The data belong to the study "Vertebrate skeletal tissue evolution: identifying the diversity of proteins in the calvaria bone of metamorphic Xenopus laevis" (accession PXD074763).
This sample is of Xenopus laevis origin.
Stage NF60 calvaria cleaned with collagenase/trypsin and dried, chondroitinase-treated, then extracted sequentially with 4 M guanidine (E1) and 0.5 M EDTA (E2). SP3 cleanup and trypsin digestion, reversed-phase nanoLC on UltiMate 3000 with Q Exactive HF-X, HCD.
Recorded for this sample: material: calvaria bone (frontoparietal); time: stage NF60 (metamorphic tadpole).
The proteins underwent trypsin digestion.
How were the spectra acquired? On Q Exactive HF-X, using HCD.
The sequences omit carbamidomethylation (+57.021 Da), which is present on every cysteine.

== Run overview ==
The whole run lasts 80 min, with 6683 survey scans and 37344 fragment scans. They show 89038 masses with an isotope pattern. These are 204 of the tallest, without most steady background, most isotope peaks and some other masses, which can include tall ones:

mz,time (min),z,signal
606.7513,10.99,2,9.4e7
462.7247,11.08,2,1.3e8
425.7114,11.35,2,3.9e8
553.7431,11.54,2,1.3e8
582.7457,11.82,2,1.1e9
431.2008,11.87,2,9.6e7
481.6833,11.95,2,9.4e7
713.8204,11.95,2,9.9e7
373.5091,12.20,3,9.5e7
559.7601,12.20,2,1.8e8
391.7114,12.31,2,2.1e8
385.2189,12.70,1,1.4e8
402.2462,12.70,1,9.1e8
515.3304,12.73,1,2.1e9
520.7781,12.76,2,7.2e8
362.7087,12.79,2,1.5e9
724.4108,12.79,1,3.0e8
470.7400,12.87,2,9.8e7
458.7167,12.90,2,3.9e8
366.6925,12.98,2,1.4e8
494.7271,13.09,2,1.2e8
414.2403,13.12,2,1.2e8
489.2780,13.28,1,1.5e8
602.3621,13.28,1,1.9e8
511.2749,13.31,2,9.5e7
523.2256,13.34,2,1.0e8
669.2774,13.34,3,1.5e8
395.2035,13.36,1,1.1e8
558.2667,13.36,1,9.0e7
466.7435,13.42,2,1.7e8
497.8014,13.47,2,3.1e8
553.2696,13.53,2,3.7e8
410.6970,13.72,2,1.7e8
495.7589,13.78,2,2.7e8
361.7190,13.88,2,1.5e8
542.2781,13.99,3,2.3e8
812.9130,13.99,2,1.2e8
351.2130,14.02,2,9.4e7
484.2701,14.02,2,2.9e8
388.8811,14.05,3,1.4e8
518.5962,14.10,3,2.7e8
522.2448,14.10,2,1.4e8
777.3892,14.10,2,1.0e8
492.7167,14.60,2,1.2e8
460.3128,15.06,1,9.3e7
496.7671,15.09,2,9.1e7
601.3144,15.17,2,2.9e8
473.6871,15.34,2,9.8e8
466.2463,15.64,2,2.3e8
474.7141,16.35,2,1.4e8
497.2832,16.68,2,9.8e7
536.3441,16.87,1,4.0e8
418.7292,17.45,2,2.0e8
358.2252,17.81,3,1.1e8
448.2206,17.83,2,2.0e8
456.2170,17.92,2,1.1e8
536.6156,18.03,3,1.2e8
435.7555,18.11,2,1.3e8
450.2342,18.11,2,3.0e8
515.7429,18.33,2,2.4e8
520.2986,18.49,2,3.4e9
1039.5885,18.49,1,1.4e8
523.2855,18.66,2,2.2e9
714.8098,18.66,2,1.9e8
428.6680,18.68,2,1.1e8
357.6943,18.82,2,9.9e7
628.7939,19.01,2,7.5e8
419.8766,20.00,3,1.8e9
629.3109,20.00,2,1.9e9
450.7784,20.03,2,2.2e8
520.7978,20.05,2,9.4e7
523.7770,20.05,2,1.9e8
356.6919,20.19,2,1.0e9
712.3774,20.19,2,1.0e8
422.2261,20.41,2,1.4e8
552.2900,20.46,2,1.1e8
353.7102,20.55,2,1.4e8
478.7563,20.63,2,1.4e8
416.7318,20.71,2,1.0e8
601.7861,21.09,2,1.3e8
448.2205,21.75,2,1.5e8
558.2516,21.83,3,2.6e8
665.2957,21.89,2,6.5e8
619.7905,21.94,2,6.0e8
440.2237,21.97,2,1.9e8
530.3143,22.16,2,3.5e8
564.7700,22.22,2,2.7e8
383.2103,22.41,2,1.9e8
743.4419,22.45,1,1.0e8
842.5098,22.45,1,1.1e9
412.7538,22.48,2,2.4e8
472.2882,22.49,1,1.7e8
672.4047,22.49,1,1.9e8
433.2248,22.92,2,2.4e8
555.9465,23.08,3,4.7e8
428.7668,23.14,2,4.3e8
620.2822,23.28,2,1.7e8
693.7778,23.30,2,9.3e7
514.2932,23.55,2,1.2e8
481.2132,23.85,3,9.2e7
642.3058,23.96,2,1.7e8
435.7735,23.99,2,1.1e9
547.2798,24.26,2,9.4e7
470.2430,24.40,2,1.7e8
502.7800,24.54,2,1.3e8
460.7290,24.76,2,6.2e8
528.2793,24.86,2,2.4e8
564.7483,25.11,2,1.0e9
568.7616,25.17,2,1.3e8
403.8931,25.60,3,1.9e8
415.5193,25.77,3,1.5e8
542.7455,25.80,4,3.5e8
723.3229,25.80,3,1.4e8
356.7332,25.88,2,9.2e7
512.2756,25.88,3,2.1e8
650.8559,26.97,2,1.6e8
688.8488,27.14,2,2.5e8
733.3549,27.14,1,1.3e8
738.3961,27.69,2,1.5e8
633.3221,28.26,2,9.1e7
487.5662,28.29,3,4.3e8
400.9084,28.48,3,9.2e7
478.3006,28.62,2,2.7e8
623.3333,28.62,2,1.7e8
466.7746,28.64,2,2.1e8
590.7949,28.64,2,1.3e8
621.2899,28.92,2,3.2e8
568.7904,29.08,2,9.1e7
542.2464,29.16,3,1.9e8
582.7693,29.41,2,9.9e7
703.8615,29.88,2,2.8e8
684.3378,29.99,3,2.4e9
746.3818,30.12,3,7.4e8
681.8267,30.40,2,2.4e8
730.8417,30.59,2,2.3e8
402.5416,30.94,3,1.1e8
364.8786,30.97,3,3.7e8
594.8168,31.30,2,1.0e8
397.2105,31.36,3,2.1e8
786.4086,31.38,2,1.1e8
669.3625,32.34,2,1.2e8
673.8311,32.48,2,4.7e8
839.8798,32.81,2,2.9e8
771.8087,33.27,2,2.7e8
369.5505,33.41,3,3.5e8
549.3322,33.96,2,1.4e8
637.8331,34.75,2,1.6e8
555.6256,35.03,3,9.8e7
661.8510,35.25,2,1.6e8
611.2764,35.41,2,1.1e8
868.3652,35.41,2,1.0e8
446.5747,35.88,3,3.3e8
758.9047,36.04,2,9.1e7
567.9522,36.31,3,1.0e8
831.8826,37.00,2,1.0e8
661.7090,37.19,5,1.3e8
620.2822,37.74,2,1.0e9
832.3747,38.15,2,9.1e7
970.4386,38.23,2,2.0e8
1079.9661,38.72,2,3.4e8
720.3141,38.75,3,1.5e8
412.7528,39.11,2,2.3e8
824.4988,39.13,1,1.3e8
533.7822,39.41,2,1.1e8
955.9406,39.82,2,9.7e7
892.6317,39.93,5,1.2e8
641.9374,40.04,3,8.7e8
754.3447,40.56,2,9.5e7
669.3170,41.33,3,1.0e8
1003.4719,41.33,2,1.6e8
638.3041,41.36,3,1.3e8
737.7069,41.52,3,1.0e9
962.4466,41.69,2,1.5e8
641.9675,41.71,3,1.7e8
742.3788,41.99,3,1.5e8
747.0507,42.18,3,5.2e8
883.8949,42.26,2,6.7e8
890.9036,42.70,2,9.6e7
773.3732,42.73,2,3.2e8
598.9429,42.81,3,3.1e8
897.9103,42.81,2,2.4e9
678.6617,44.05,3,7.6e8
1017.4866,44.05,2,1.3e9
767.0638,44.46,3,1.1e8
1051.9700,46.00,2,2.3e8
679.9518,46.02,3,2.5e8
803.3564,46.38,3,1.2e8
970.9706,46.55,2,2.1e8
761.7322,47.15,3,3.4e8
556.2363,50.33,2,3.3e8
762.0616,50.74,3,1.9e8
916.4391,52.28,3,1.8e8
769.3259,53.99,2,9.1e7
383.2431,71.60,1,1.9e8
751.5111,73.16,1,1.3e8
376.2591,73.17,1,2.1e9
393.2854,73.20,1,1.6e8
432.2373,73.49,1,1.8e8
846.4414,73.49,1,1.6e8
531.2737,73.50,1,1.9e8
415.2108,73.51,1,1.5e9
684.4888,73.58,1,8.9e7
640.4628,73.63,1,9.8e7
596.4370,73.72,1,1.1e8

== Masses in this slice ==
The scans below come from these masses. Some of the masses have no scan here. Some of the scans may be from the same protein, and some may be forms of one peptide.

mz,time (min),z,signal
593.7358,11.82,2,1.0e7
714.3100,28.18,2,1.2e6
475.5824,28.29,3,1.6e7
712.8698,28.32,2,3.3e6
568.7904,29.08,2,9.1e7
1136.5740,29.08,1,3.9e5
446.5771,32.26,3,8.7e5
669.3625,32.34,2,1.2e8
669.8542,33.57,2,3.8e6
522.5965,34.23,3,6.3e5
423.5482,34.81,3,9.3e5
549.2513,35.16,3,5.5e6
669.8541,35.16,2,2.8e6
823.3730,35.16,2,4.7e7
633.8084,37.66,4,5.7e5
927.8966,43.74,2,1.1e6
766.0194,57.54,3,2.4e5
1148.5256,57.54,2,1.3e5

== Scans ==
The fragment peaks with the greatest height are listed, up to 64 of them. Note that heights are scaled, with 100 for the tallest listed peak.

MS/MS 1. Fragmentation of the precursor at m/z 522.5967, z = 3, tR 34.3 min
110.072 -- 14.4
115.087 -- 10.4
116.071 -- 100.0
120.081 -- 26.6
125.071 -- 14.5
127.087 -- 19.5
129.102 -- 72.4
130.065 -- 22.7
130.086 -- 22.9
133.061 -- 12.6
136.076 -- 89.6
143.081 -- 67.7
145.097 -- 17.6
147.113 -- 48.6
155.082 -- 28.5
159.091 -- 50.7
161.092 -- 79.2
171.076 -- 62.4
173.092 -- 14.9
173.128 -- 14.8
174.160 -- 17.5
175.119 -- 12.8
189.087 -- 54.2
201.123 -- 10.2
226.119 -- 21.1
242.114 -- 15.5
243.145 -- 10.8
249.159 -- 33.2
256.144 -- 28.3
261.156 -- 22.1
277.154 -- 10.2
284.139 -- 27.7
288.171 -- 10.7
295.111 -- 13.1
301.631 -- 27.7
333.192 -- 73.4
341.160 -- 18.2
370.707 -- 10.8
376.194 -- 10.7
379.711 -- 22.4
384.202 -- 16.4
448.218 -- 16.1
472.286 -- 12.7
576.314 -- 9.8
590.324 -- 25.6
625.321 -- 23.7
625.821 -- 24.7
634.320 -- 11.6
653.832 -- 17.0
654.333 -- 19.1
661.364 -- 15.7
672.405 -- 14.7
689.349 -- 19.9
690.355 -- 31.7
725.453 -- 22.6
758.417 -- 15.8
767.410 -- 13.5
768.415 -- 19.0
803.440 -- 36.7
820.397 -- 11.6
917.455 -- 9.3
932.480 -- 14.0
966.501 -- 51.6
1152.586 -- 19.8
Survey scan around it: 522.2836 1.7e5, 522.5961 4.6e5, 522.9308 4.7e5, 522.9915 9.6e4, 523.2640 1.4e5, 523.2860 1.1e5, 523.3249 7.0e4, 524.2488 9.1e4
Labelled peaks:
- 147.11: y(1) +K
- 333.19: y(2) +W
- 448.22: y(3) +D
- 576.31: y(4) +K
- 690.36: y(5) +N
- 803.44: y(6) +I
- 966.50: y(7) +Y
- 1152.59: y(8) +W
- 625.32: y(9)^2 +P
- 653.83: y(10)^2 +G
- 689.35: y(11)^2 +A
- 189.09: b(2) +ST
- 129.10: y(1)-18
- 130.09: y(1)-17
- 171.08: b(2)-18
- 242.11: b(3)-18
- 161.09: a(2)
- 127.09: int GP-28
- 145.10: int TA-28
- 155.08: int GP
- 173.09: int TA
- 226.12: int AGP
- 243.15: int NK
- 249.16: int YI-28
- 256.14: int PW-28
- 277.15: int YI
- 284.14: int PW
- 341.16: int GPW
- 136.08: imm Y
- 159.09: imm W
- 625.82: y(9)^2 13C
- 654.33: y(10)^2 13C
Peptide call: STAGPWYINKDWK (confident)
From: Vitronectin (vtn.L, C5H606)

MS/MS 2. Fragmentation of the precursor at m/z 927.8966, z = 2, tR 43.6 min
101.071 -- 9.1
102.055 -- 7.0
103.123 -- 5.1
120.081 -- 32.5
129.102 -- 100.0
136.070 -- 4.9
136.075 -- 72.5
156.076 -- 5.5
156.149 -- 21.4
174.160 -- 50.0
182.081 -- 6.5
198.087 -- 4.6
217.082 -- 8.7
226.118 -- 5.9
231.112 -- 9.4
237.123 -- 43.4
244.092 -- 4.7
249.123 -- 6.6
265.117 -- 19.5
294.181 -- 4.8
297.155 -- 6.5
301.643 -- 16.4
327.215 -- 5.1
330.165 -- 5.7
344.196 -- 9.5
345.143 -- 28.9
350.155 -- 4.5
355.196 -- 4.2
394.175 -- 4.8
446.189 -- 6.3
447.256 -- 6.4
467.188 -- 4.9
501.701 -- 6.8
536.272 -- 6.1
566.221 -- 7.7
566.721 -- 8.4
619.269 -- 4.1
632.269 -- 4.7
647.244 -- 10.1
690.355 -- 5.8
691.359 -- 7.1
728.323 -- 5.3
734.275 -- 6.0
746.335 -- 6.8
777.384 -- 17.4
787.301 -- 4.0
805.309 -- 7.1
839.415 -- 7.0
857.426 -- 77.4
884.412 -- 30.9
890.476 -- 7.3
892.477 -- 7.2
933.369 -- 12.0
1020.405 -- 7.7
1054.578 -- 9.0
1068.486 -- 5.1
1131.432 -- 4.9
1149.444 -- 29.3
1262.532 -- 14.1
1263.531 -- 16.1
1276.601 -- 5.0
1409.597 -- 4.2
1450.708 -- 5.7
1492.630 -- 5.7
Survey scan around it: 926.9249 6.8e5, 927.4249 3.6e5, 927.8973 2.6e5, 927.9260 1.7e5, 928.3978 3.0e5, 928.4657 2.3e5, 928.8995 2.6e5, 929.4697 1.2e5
Labelled peaks:
- 182.08: y(1) +Y
- 345.14: y(2) +Y
- 446.19: y(3) +T
- 647.24: b(5)
- 734.28: b(6) +S
- 805.31: b(7) +A
- 933.37: b(8) +Q
- 467.19: b(8)^2
- 1020.41: b(9) +S
- 1149.44: b(10) +E
- 1262.53: b(11) +L
- 1409.60: b(12) +F
- 226.12: b(2)-18
- 787.30: b(7)-18
- 501.70: b(9)-18^2
- 1131.43: b(10)-18
- 566.22: b(10)-18^2
- 1492.63: b(13)-18
- 330.17: int SEL
- 101.07: imm Q
- 102.06: imm E
- 120.08: imm F
- 136.08: imm Y
- 566.72: b(10)-18^2 13C
- 1263.53: b(11) 13C
Peptide call: KDCQDSAQSELFTYY (confident)
From: Vitronectin (vtn.L, C5H606)

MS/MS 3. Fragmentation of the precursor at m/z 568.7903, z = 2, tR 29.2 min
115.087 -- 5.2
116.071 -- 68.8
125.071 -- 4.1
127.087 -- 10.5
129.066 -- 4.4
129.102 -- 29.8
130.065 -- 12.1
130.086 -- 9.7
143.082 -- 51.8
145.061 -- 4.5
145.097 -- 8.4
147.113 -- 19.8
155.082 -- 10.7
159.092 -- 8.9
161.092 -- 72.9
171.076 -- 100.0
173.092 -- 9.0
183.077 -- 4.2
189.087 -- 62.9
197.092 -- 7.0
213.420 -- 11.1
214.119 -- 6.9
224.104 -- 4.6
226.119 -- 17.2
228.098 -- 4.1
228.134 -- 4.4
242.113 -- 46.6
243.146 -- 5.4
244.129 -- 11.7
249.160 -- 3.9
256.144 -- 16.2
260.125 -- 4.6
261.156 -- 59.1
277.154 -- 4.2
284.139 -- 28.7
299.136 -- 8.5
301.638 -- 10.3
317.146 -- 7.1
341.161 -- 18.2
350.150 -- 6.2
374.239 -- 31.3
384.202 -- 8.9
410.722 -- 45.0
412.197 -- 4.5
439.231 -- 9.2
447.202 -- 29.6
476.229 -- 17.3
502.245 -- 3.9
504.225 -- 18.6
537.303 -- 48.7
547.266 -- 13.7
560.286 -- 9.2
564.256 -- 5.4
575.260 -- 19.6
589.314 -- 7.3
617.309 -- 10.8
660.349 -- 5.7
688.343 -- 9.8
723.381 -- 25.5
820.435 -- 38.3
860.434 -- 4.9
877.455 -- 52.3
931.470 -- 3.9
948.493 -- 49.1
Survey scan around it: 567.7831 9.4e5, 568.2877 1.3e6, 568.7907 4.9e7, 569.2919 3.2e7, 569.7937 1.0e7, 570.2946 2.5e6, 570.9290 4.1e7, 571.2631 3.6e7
Relative to scan 1, the neutral mass is about 429.20 Da lighter. Recurring here: that scan's b(2) and y(1). Moved by the same mass, divided by the ion's charge: scan 1's y(5) to 261.16 (y(2) here), y(6) to 374.24 (y(3) here), y(7) to 537.30 (y(4) here), y(8) to 723.38 (y(5) here), y(9)^2 to 410.72 (y(6)^2 here).
Labelled peaks:
- 147.11: y(1) +K
- 261.16: y(2) +N
- 374.24: y(3) +I
- 537.30: y(4) +Y
- 723.38: y(5) +W
- 820.44: y(6) +P
- 410.72: y(6)^2
- 877.46: y(7) +G
- 439.23: y(7)^2
- 948.49: y(8) +A
- 189.09: b(2) +ST
- 260.13: b(3) +A
- 317.15: b(4) +G
- 129.10: y(1)-18
- 130.09: y(1)-17
- 243.15: y(2)-18
- 244.13: y(2)-17
- 860.43: y(7)-17
- 931.47: y(8)-17
- 171.08: b(2)-18
- 242.11: b(3)-18
- 299.14: b(4)-18
- 161.09: a(2)
- 127.09: int GP-28
- 129.07: int AG
- 145.10: int TA-28
- 155.08: int GP
- 173.09: int TA
- 226.12: int AGP
- 228.13: int IN
- 249.16: int YI-28
- 256.14: int PW-28
- 277.15: int YI
- 284.14: int PW
- 341.16: int GPW
- 350.15: int WY
- 412.20: int AGPW
- 447.20: int PWY
- 504.23: int GPWY
- 560.29: int PWYI
- 159.09: imm W
Peptide call: STAGPWYINK (confident)
From: Vitronectin (vtn.L, C5H606)

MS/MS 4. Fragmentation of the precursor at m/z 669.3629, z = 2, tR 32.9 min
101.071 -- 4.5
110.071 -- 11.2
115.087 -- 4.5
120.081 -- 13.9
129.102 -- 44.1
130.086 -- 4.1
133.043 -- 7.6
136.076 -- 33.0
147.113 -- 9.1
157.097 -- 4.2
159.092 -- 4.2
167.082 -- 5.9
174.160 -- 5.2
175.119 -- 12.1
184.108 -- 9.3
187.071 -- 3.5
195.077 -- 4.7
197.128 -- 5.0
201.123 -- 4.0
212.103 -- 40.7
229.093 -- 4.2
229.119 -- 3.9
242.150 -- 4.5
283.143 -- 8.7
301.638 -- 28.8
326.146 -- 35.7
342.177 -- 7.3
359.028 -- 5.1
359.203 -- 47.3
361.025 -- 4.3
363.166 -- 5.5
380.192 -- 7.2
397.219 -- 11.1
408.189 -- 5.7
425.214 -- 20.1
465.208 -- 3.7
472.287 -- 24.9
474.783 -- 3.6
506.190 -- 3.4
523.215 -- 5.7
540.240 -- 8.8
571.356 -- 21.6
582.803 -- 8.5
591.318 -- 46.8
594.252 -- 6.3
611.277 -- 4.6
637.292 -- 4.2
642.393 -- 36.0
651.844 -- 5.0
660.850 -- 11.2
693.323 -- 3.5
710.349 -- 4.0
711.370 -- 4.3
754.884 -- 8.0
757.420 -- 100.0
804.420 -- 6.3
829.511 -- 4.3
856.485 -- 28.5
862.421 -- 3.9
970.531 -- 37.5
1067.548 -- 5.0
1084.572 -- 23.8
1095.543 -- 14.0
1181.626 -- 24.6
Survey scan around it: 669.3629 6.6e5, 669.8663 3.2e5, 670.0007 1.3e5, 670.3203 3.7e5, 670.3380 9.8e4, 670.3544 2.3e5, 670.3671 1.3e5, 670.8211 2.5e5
Labelled peaks:
- 175.12: y(1) +R
- 359.20: y(3) +PS
- 472.29: y(4) +L
- 571.36: y(5) +V
- 642.39: y(6) +A
- 757.42: y(7) +D
- 856.49: y(8) +V
- 970.53: y(9) +N
- 1084.57: y(10) +N
- 1181.63: y(11) +P
- 591.32: y(11)^2
- 157.10: b(2) +GV
- 342.18: y(3)-17
- 1067.55: y(10)-17
- 582.80: y(11)-17^2
- 465.21: b(5)-17
- 129.10: a(2)
- 660.85: prec-17^2
- 184.11: int PN-28
- 187.07: int DA
- 197.13: int VP
- 212.10: int PN
- 229.09: int NN
- 326.15: int PNN
- 425.21: int VPNN
- 540.24: int PNNVD
- 611.28: int PNNVDA
Peptide call: GVPNNVDAVLPSR (confident)
From: Vitronectin (vtn.L, C5H606)

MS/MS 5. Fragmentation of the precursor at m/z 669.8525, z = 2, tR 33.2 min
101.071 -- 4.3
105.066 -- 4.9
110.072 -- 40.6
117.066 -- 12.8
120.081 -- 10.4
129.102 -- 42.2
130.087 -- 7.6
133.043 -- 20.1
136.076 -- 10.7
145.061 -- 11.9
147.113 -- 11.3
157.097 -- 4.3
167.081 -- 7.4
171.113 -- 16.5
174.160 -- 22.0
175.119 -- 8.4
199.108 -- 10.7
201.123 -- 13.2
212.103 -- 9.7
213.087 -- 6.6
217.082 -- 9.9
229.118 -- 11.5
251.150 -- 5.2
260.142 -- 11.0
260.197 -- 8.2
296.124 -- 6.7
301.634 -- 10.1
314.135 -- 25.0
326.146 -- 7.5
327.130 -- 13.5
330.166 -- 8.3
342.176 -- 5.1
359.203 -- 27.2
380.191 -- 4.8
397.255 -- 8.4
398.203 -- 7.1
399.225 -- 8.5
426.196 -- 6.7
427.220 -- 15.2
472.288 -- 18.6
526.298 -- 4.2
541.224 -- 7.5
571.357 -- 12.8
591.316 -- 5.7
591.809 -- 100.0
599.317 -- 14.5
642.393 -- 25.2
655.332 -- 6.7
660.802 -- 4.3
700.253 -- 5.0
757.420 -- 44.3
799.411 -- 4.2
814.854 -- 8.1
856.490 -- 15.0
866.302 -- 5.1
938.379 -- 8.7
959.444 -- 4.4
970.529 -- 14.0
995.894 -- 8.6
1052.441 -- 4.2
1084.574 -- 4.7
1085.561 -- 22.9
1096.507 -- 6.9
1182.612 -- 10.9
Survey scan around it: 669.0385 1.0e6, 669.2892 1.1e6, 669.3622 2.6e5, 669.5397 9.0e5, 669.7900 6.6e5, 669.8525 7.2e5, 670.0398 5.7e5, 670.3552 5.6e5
Against scan 4, this peptide measures about 0.98 Da heavier. Recurring here: scan 4's y(1), y(3), y(4), y(5), y(6), y(7), y(8) and y(9). Shifted by that mass, divided by the ion's charge: scan 4's y(10) to 1085.56, y(11) to 1182.61, y(11)^2 to 591.81.
Labelled peaks:
- 175.12: y(1) +R
- 359.20: y(3) +PS
- 472.29: y(4) +L
- 571.36: y(5) +V
- 642.39: y(6) +A
- 757.42: y(7) +D
- 856.49: y(8) +V
- 970.53: y(9) +N
- 1085.56: y(10) +N[+0.9840]
- 1182.61: y(11) +P
- 591.81: y(11)^2
- 157.10: b(2) +GV
- 342.18: y(3)-17
- 129.10: a(2)
- 171.11: int AV
- 213.09: int PN[+0.9840]
- 327.13: int PN[+0.9840]N
- 399.23: int DAVL
- 426.20: int VPN[+0.9840]N
- 541.22: int PN[+0.9840]NVD
Peptide call: GVPN[+0.9840]NVDAVLPSR (confident)
From: Vitronectin (vtn.L, C5H606)

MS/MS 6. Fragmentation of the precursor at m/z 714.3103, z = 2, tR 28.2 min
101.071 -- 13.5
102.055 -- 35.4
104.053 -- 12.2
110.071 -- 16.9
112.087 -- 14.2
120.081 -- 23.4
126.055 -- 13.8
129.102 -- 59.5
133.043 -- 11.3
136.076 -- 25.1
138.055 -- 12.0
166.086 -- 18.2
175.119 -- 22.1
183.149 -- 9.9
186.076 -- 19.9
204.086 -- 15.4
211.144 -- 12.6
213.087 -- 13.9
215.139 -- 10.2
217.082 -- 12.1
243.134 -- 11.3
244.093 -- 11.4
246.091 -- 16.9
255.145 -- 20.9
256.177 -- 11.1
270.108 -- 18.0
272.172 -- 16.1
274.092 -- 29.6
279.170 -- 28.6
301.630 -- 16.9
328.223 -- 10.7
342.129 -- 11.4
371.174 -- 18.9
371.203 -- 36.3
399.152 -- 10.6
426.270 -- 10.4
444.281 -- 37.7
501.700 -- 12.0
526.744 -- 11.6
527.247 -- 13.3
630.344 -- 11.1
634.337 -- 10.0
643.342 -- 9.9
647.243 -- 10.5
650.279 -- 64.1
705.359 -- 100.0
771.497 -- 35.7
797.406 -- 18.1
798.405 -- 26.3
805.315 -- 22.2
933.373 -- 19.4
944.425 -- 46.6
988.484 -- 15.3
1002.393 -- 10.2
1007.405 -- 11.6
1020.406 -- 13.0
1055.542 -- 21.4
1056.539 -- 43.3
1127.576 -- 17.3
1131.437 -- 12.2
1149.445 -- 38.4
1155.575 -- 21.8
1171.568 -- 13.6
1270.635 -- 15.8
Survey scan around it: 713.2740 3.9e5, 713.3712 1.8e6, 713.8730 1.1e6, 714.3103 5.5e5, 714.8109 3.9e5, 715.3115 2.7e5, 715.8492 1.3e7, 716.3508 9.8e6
Against scan 2, this peptide measures about 427.17 Da lighter. Shared peaks include scan 2's b(5), b(7), b(8), b(9) and b(10).
Labelled peaks:
- 166.09: y(1) +F
- 279.17: y(2) +L
- 647.24: b(5)
- 805.32: b(7) +SA
- 933.37: b(8) +Q
- 1020.41: b(9) +S
- 1149.45: b(10) +E
- 1002.39: b(9)-18
- 501.70: b(9)-18^2
- 1131.44: b(10)-18
- 101.07: imm Q
- 102.06: imm E
- 120.08: imm F
- 133.04: imm C(cam)
Peptide call: KDCQDSAQSELF (confident)
From: Vitronectin (vtn.L, C5H606)

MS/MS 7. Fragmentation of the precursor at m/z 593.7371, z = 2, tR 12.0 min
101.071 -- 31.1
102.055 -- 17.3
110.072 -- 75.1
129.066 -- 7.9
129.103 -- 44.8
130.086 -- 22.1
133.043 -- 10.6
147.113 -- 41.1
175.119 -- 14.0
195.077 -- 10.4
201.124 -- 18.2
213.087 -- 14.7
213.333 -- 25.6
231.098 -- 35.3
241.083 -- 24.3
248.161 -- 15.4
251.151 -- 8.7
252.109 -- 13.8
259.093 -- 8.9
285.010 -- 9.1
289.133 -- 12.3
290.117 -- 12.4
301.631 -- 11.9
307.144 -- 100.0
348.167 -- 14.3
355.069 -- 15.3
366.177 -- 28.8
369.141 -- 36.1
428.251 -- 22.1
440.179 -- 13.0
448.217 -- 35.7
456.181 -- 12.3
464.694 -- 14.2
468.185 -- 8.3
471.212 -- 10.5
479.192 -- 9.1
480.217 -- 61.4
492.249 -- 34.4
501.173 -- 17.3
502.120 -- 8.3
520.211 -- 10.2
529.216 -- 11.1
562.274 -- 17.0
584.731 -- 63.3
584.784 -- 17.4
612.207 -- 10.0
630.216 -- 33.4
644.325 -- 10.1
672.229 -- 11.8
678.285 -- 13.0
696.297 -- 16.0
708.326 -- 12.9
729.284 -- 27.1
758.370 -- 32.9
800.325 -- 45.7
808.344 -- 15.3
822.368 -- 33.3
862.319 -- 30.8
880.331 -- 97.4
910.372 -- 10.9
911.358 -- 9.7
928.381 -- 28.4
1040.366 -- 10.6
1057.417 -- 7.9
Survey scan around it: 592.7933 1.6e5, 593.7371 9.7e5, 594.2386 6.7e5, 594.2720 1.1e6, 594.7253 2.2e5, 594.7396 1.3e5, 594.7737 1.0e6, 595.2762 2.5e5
Labelled peaks: none
Peptide call: no reliable match
Seems to contain ions of: DLHNSEPM[+15.9949]TK (2+, m/z 594.27): y(1) 147.11, y(2) 248.16, b(3) 366.18, b(4) 480.22, y(4) 492.25, b(6) 696.30, y(6) 708.33, y(7) 822.37

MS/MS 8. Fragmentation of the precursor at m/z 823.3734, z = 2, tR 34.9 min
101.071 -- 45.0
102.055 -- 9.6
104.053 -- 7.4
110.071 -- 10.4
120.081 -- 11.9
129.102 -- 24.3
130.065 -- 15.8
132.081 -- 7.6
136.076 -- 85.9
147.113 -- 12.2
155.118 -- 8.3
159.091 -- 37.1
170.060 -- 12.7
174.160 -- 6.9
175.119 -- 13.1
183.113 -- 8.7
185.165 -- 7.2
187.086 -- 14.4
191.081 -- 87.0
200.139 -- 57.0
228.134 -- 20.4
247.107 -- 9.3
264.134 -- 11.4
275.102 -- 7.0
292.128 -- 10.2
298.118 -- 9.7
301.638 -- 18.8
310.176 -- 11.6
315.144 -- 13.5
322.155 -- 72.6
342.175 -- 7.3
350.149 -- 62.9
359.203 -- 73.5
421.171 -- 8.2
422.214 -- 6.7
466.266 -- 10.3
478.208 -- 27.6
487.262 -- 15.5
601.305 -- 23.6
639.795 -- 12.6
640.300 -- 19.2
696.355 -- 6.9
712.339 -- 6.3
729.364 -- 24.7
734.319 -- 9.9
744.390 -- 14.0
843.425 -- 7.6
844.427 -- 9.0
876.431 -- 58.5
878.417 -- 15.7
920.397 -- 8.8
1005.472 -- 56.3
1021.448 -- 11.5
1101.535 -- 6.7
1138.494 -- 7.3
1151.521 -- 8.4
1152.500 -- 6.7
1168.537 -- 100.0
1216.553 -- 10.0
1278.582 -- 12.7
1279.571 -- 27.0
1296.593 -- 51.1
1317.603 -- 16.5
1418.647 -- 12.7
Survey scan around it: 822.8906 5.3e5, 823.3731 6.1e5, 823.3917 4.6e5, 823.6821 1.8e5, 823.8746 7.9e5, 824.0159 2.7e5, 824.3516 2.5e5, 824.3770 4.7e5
Labelled peaks:
- 175.12: y(1) +R
- 359.20: y(3) +PS
- 487.26: y(4) +Q
- 601.31: y(5) +N
- 729.36: y(6) +Q
- 876.43: y(7) +F
- 1005.47: y(8) +E
- 1168.54: y(9) +Y
- 1296.59: y(10) +Q
- 350.15: b(2) +YW
- 478.21: b(3) +Q
- 342.18: y(3)-17
- 712.34: y(6)-17
- 1278.58: y(10)-18
- 1279.57: y(10)-17
- 639.80: y(10)-18^2
- 322.16: a(2)
- 264.13: int QY-28
- 292.13: int QY
- 315.14: int WQ
- 421.17: int QYE
- 101.07: imm Q
- 102.06: imm E
- 120.08: imm F
- 136.08: imm Y
- 159.09: imm W
- 640.30: y(10)-18^2 13C
Peptide call: YWQYEFQNQPSR (confident)
From: Vitronectin (vtn.L, C5H606)

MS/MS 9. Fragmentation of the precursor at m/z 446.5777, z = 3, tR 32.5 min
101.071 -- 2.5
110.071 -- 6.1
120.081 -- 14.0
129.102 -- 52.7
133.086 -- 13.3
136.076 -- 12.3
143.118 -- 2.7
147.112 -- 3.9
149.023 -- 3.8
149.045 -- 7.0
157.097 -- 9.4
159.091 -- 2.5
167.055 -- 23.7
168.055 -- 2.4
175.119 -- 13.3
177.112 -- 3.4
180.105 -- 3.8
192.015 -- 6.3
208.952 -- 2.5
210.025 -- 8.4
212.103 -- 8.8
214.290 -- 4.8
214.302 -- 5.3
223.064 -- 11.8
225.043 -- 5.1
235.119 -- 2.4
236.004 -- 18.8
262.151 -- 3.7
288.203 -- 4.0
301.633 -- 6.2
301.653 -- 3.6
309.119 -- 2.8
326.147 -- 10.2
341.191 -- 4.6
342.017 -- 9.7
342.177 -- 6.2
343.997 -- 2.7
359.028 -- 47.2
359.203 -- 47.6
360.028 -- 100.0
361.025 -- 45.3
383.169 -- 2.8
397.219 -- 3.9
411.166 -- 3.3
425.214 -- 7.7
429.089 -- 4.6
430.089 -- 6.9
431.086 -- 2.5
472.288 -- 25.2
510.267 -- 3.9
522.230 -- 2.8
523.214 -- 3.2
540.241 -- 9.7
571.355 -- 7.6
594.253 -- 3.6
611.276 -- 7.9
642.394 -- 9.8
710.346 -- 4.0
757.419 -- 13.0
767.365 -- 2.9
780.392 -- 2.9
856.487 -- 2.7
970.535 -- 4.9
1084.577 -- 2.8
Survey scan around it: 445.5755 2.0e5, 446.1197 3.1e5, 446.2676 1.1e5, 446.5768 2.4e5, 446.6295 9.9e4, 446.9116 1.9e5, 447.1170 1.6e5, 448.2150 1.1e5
The same neutral mass as scan 4, at another charge and at about the same time. Recurring here: scan 4's y(3), y(4), y(5), y(6), y(7), y(8), y(9) and y(10).
Labelled peaks:
- 175.12: y(1) +R
- 262.15: y(2) +S
- 359.20: y(3) +P
- 180.11: y(3)^2
- 472.29: y(4) +L
- 571.36: y(5) +V
- 642.39: y(6) +A
- 757.42: y(7) +D
- 856.49: y(8) +V
- 970.54: y(9) +N
- 1084.58: y(10) +N
- 157.10: b(2) +GV
- 767.37: b(8)
- 341.19: y(3)-18
- 342.18: y(3)-17
- 129.10: a(2)
- 326.15: int PNN
- 425.21: int VPNN
- 540.24: int PNNVD
- 611.28: int PNNVDA
Peptide call: GVPNNVDAVLPSR (confident)
From: Vitronectin (vtn.L, C5H606)

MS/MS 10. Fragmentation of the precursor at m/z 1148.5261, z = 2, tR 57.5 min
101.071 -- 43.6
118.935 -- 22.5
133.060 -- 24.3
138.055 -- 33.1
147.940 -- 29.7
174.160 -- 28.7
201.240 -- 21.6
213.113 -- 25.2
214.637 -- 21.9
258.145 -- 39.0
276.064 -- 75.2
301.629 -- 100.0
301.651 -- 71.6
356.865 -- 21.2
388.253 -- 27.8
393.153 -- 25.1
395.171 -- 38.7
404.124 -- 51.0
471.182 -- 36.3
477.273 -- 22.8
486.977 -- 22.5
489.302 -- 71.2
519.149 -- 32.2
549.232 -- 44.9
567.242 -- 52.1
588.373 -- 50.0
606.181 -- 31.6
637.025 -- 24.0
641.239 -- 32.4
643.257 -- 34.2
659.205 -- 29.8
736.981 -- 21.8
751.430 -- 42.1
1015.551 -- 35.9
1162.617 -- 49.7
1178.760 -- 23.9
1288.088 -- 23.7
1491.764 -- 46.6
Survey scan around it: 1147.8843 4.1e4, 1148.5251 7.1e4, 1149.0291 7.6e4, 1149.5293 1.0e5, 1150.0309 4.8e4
Labelled peaks:
- 388.25: y(3) +LQK
- 489.30: y(4) +T
- 588.37: y(5) +V
- 751.43: y(6) +Y
- 1015.55: y(8) +TY
- 1162.62: y(9) +F
- 1491.76: y(12) +SEL
- 276.06: b(2) +DC
- 404.12: b(3) +Q
- 519.15: b(4) +D
- 606.18: b(5) +S
- 258.15: y(2)-17
- 659.21: b(6)-18
- 477.27: int YVTL
- 101.07: imm Q
Peptide call: DCQDSAQSELFTYYVTLQK (confident)
From: Vitronectin (vtn.L, C5H606)

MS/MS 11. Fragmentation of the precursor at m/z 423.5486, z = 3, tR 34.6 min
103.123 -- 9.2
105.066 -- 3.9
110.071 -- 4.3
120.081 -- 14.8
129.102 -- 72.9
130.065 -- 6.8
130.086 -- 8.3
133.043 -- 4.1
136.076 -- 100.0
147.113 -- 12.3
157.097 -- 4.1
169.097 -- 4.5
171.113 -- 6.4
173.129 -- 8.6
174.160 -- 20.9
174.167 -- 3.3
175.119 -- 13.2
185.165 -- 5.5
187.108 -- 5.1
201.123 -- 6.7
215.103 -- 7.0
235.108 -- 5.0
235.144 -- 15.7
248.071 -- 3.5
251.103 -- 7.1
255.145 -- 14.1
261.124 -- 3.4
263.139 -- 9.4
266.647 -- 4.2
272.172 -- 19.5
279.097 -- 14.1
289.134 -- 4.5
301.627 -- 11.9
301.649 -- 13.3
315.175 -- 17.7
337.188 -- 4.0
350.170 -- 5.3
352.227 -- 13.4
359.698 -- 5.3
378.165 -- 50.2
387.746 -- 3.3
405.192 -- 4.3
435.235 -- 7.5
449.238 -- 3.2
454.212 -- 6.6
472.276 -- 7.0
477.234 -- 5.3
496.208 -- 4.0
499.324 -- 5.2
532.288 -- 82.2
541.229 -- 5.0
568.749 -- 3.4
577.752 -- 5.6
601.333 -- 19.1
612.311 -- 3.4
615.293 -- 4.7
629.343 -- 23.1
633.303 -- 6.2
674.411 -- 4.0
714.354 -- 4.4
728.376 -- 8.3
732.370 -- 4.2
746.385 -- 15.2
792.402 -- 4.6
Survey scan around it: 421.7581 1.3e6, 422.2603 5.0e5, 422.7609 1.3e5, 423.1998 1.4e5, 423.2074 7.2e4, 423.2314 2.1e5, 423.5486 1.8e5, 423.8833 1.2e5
Labelled peaks:
- 175.12: y(1) +R
- 272.17: y(2) +P
- 435.24: y(3) +Y
- 532.29: y(4) +P
- 266.65: y(4)^2
- 629.34: y(5) +P
- 315.18: y(5)^2
- 792.40: y(6) +Y
- 215.10: b(2) +VD
- 378.17: b(3) +Y
- 477.23: b(4) +V
- 255.15: y(2)-17
- 612.31: y(5)-17
- 187.11: a(2)
- 350.17: a(3)
- 449.24: a(4)
- 235.14: int YV-28
- 251.10: int DY-28
- 261.12: int YP
- 263.14: int YV
- 279.10: int DY
- 541.23: int DYVY
- 136.08: imm Y
Peptide call: VDYVYPPYPR (confident)
From: Vitronectin (vtn.L, C5H606)

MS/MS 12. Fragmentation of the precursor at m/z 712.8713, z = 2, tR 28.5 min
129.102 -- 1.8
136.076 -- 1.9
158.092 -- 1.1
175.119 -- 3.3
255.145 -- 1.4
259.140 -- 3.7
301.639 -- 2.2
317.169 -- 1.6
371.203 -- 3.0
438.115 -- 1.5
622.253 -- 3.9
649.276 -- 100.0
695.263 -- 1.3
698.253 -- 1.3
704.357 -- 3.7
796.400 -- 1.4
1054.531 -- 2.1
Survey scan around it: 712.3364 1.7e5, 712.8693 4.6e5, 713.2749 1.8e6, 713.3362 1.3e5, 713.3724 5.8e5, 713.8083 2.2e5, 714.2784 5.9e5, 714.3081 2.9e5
Labelled peaks:
- 175.12: y(1) +R
- 1054.53: y(8)
- 371.20: b(3) +RVD
- 317.17: b(5)^2 +YV
- 796.40: b(6) +Y
- 158.09: y(1)-17
- 255.15: y(2)-17
- 704.36: prec-17^2
- 136.08: imm Y
Peptide call: RVDYVYPPYPR (probable)
From: Vitronectin (vtn.L, C5H606)

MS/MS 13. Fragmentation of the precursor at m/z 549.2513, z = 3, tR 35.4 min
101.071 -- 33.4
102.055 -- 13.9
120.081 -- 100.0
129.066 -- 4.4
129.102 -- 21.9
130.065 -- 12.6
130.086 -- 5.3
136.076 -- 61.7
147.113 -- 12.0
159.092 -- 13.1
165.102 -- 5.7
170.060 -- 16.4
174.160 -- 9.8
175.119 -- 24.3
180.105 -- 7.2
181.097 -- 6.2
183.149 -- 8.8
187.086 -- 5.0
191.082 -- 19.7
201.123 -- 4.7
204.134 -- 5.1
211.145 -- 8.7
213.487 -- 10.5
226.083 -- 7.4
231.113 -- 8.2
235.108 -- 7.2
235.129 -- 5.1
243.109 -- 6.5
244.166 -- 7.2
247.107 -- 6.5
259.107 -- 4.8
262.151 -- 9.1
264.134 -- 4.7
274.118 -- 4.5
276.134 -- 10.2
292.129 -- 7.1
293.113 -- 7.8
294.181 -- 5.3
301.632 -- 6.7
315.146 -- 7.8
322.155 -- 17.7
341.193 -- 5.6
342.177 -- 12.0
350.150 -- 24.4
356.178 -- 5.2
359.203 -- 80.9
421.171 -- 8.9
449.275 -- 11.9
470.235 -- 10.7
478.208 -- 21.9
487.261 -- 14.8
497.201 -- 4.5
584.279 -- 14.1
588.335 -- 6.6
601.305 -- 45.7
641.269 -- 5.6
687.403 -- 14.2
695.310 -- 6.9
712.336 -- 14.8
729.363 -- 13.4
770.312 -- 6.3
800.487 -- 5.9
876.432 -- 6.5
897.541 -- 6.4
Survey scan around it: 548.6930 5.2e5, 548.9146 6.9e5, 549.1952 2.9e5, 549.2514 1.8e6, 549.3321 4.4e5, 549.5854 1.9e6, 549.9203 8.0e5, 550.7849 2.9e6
Same neutral mass as scan 8, in a different charge state and at about the same time. Recurring here: that scan's b(2), b(3), y(1), y(3), y(4), y(5), y(6) and y(7).
Labelled peaks:
- 175.12: y(1) +R
- 262.15: y(2) +S
- 359.20: y(3) +P
- 180.11: y(3)^2
- 487.26: y(4) +Q
- 601.31: y(5) +N
- 729.36: y(6) +Q
- 876.43: y(7) +F
- 350.15: b(2) +YW
- 478.21: b(3) +Q
- 641.27: b(4) +Y
- 770.31: b(5) +E
- 341.19: y(3)-18
- 342.18: y(3)-17
- 470.24: y(4)-17
- 235.13: y(4)-18^2
- 584.28: y(5)-17
- 712.34: y(6)-17
- 356.18: y(6)-18^2
- 322.16: a(2)
- 243.11: int QN
- 264.13: int QY-28
- 276.13: int FQ
- 292.13: int QY
- 293.11: int YE
- 315.15: int WQ
- 421.17: int QYE
- 101.07: imm Q
- 102.06: imm E
- 120.08: imm F
- 136.08: imm Y
- 159.09: imm W
Peptide call: YWQYEFQNQPSR (confident)
From: Vitronectin (vtn.L, C5H606)
Probably mixed in: ISPLVAELQK (2+, m/z 549.33): y(1) 147.11, b(2) 201.12, y(5) 588.34, y(6) 687.40, y(7) 800.49, y(8) 897.54

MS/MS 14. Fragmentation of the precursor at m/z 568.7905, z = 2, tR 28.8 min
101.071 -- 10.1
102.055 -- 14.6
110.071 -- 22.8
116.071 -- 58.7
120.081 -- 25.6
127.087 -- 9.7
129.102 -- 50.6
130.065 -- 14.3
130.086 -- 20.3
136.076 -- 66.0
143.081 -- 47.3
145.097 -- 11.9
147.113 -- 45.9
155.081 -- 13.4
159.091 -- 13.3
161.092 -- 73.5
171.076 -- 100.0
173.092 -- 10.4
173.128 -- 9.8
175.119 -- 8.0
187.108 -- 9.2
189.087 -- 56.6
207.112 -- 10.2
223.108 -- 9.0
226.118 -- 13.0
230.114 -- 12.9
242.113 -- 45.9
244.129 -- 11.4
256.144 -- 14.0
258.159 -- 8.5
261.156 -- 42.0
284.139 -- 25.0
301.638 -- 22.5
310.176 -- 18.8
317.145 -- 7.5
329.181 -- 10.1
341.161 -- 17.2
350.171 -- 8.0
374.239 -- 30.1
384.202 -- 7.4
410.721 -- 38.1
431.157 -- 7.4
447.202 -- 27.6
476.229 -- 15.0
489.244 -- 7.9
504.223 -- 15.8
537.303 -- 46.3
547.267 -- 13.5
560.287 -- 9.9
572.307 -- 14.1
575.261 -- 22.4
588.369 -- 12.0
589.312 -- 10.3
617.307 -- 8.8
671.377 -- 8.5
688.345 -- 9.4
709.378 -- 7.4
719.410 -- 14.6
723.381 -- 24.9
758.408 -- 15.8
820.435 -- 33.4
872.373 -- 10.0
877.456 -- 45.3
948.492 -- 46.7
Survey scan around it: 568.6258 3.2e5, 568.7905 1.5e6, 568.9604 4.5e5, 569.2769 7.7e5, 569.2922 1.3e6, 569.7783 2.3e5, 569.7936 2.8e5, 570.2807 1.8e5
The same precursor as scan 3 and at about the same time. The peaks in common include scan 3's y(2), y(3), y(4), y(5), y(6), y(6)^2, y(7) and y(8).
Labelled peaks:
- 147.11: y(1) +K
- 261.16: y(2) +N
- 374.24: y(3) +I
- 537.30: y(4) +Y
- 723.38: y(5) +W
- 820.44: y(6) +P
- 410.72: y(6)^2
- 877.46: y(7) +G
- 948.49: y(8) +A
- 189.09: b(2) +ST
- 317.15: b(4) +AG
- 129.10: y(1)-18
- 130.09: y(1)-17
- 244.13: y(2)-17
- 171.08: b(2)-18
- 242.11: b(3)-18
- 161.09: a(2)
- 127.09: int GP-28
- 145.10: int TA-28
- 155.08: int GP
- 173.09: int TA
- 226.12: int AGP
- 230.11: int TAG
- 256.14: int PW-28
- 284.14: int PW
- 341.16: int GPW
- 447.20: int PWY
- 504.22: int GPWY
- 560.29: int PWYI
- 136.08: imm Y
- 159.09: imm W
Peptide call: STAGPWYINK (confident)
From: Vitronectin (vtn.L, C5H606)

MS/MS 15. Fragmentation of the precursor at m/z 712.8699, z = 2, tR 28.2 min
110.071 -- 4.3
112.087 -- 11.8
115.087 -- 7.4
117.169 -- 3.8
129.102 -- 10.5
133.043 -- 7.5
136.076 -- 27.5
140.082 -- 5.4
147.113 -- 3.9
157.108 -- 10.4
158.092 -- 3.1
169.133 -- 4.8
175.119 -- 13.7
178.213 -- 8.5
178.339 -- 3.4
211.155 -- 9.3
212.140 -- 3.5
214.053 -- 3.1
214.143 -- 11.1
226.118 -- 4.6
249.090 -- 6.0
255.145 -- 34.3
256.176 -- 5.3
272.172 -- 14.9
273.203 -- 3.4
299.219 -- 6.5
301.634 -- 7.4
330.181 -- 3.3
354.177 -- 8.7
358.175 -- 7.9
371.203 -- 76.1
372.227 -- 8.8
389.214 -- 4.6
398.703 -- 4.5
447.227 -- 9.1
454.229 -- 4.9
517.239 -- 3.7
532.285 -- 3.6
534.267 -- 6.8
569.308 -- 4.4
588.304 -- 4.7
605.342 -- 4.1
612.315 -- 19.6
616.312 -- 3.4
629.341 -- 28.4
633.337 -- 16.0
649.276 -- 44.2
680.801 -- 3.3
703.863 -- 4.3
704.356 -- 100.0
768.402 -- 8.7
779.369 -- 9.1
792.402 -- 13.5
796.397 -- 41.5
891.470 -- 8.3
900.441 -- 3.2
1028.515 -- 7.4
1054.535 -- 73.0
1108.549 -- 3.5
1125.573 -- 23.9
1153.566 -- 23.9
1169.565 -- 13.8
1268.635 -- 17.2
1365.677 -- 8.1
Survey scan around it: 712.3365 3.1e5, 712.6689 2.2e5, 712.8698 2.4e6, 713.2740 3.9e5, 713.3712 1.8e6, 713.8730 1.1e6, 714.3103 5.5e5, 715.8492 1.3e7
The same precursor as scan 12 and at about the same time. Shared peaks include scan 12's b(3), b(6), y(1) and y(8).
Labelled peaks:
- 175.12: y(1) +R
- 272.17: y(2) +P
- 532.29: y(4) +PY
- 629.34: y(5) +P
- 792.40: y(6) +Y
- 891.47: y(7) +V
- 1054.54: y(8) +Y
- 1169.57: y(9) +D
- 1268.64: y(10) +V
- 256.18: b(2) +RV
- 371.20: b(3) +D
- 534.27: b(4) +Y
- 633.34: b(5) +V
- 796.40: b(6) +Y
- 398.70: b(6)^2
- 447.23: b(7)^2 +P
- 1153.57: b(9) +PY
- 157.11: y(1)-18
- 158.09: y(1)-17
- 255.15: y(2)-17
- 612.32: y(5)-17
- 354.18: b(3)-17
- 517.24: b(4)-17
- 616.31: b(5)-17
- 779.37: b(6)-17
- 605.34: a(5)
- 768.40: a(6)
- 1125.57: a(9)
- 703.86: prec-18^2
- 704.36: prec-17^2
- 358.18: int YPP
- 112.09: imm R-17
- 136.08: imm Y
Peptide call: RVDYVYPPYPR (confident)
From: Vitronectin (vtn.L, C5H606)

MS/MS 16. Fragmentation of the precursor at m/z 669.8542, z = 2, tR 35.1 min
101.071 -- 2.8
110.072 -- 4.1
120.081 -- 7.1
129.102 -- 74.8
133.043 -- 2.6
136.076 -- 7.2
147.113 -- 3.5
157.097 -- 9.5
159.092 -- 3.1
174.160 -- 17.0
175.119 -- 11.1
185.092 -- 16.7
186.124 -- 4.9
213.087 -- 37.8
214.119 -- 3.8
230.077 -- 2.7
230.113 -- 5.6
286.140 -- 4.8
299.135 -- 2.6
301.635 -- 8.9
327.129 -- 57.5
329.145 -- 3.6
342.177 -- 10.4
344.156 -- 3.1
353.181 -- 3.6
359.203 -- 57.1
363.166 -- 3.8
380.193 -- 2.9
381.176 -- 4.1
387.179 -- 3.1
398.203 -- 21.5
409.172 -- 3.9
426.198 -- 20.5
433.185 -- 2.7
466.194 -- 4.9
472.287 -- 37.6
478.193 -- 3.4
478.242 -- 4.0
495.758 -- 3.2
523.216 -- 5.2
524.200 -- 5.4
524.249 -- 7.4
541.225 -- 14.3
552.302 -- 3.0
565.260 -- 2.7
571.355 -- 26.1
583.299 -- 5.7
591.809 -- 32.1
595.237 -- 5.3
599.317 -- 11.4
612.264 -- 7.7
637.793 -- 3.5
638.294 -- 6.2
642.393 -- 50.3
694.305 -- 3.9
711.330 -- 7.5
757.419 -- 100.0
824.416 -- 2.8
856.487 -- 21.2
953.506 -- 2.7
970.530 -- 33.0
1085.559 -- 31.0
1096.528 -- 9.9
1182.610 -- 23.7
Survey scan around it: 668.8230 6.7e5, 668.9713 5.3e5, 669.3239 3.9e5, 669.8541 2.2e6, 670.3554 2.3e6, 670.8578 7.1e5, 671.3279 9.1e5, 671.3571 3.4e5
The same precursor as scan 5, but 2 min later. The peaks in common include that scan's y(5), y(6), y(7), y(8), y(9), y(10), y(11) and y(11)^2.
Labelled peaks:
- 175.12: y(1) +R
- 359.20: y(3) +PS
- 472.29: y(4) +L
- 571.36: y(5) +V
- 642.39: y(6) +A
- 757.42: y(7) +D
- 856.49: y(8) +V
- 970.53: y(9) +N
- 1085.56: y(10) +N[+0.9840]
- 1182.61: y(11) +P
- 591.81: y(11)^2
- 157.10: b(2) +GV
- 342.18: y(3)-17
- 953.51: y(9)-17
- 583.30: y(11)-17^2
- 466.19: b(5)-17
- 565.26: b(6)-17
- 129.10: a(2)
- 185.09: int PS
- 186.12: int NV-28
- 213.09: int PN[+0.9840]
- 214.12: int NV
- 230.08: int N[+0.9840]N
- 286.14: int VDA
- 327.13: int PN[+0.9840]N
- 329.15: int N[+0.9840]NV
- 426.20: int VPN[+0.9840]N
- 541.23: int PN[+0.9840]NVD
- 612.26: int PN[+0.9840]NVDA
Peptide call: GVPN[+0.9840]NVDAVLPSR (confident)
From: Vitronectin (vtn.L, C5H606)

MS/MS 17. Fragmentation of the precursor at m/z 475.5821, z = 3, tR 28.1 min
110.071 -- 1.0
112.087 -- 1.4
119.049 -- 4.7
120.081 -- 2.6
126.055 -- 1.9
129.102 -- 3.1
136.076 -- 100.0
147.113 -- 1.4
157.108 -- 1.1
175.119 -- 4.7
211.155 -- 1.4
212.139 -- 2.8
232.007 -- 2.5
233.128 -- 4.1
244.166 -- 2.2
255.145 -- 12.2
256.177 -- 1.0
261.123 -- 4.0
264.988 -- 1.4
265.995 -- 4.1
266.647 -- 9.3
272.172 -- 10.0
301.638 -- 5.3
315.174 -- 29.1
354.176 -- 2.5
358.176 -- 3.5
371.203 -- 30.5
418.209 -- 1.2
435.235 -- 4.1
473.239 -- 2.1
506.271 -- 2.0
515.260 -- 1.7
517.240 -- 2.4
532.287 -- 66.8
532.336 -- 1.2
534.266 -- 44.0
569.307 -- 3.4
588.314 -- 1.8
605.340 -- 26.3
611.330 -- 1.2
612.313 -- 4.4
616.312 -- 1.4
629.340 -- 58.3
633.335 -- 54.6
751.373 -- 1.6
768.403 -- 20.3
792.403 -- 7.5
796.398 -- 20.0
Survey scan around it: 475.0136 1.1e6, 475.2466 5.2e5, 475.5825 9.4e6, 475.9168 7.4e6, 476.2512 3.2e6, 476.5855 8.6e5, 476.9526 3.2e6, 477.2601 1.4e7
The same neutral mass as scan 15, at another charge and at about the same time. The peaks in common include that scan's b(4), b(5), b(6), y(1), y(2), y(4), y(5) and y(6).
Labelled peaks:
- 175.12: y(1) +R
- 272.17: y(2) +P
- 435.24: y(3) +Y
- 532.29: y(4) +P
- 266.65: y(4)^2
- 629.34: y(5) +P
- 315.17: y(5)^2
- 792.40: y(6) +Y
- 256.18: b(2) +RV
- 371.20: b(3) +D
- 534.27: b(4) +Y
- 633.34: b(5) +V
- 796.40: b(6) +Y
- 157.11: y(1)-18
- 255.15: y(2)-17
- 418.21: y(3)-17
- 515.26: y(4)-17
- 612.31: y(5)-17
- 120.08: b(2)-17^2
- 354.18: b(3)-17
- 517.24: b(4)-17
- 616.31: b(5)-17
- 506.27: a(4)
- 605.34: a(5)
- 768.40: a(6)
- 233.13: int YP-28
- 261.12: int YP
- 358.18: int YPP
- 112.09: imm R-17
- 136.08: imm Y
Peptide call: RVDYVYPPYPR (confident)
From: Vitronectin (vtn.L, C5H606)

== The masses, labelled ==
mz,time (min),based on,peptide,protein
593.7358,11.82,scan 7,unassigned,-
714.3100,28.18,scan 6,KDCQDSAQSELF,vtn.L
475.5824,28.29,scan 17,RVDYVYPPYPR,vtn.L
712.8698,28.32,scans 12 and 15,RVDYVYPPYPR,vtn.L
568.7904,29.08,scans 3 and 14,STAGPWYINK,vtn.L
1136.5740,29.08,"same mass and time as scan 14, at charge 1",STAGPWYINK,vtn.L
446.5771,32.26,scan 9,GVPNNVDAVLPSR,vtn.L
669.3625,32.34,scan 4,GVPNNVDAVLPSR,vtn.L
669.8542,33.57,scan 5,GVPN[+0.9840]NVDAVLPSR,vtn.L
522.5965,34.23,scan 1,STAGPWYINKDWK,vtn.L
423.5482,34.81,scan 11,VDYVYPPYPR,vtn.L
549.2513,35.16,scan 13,YWQYEFQNQPSR,vtn.L
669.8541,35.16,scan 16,GVPN[+0.9840]NVDAVLPSR,vtn.L
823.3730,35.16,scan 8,YWQYEFQNQPSR,vtn.L
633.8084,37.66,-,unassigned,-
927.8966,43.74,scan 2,KDCQDSAQSELFTYY,vtn.L
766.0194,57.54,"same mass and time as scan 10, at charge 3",DCQDSAQSELFTYYVTLQK,vtn.L
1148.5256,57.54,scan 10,DCQDSAQSELFTYYVTLQK,vtn.L

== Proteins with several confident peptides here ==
- Scans 1, 2, 3, 4, 5, 6, 8, 9, 10, 11, 12, 13, 14, 15, 16 and 17: 9 peptides of Vitronectin (vtn.L, C5H606). These scans cover residues 254-285, 303-328 and 414-424 of its 444 residues.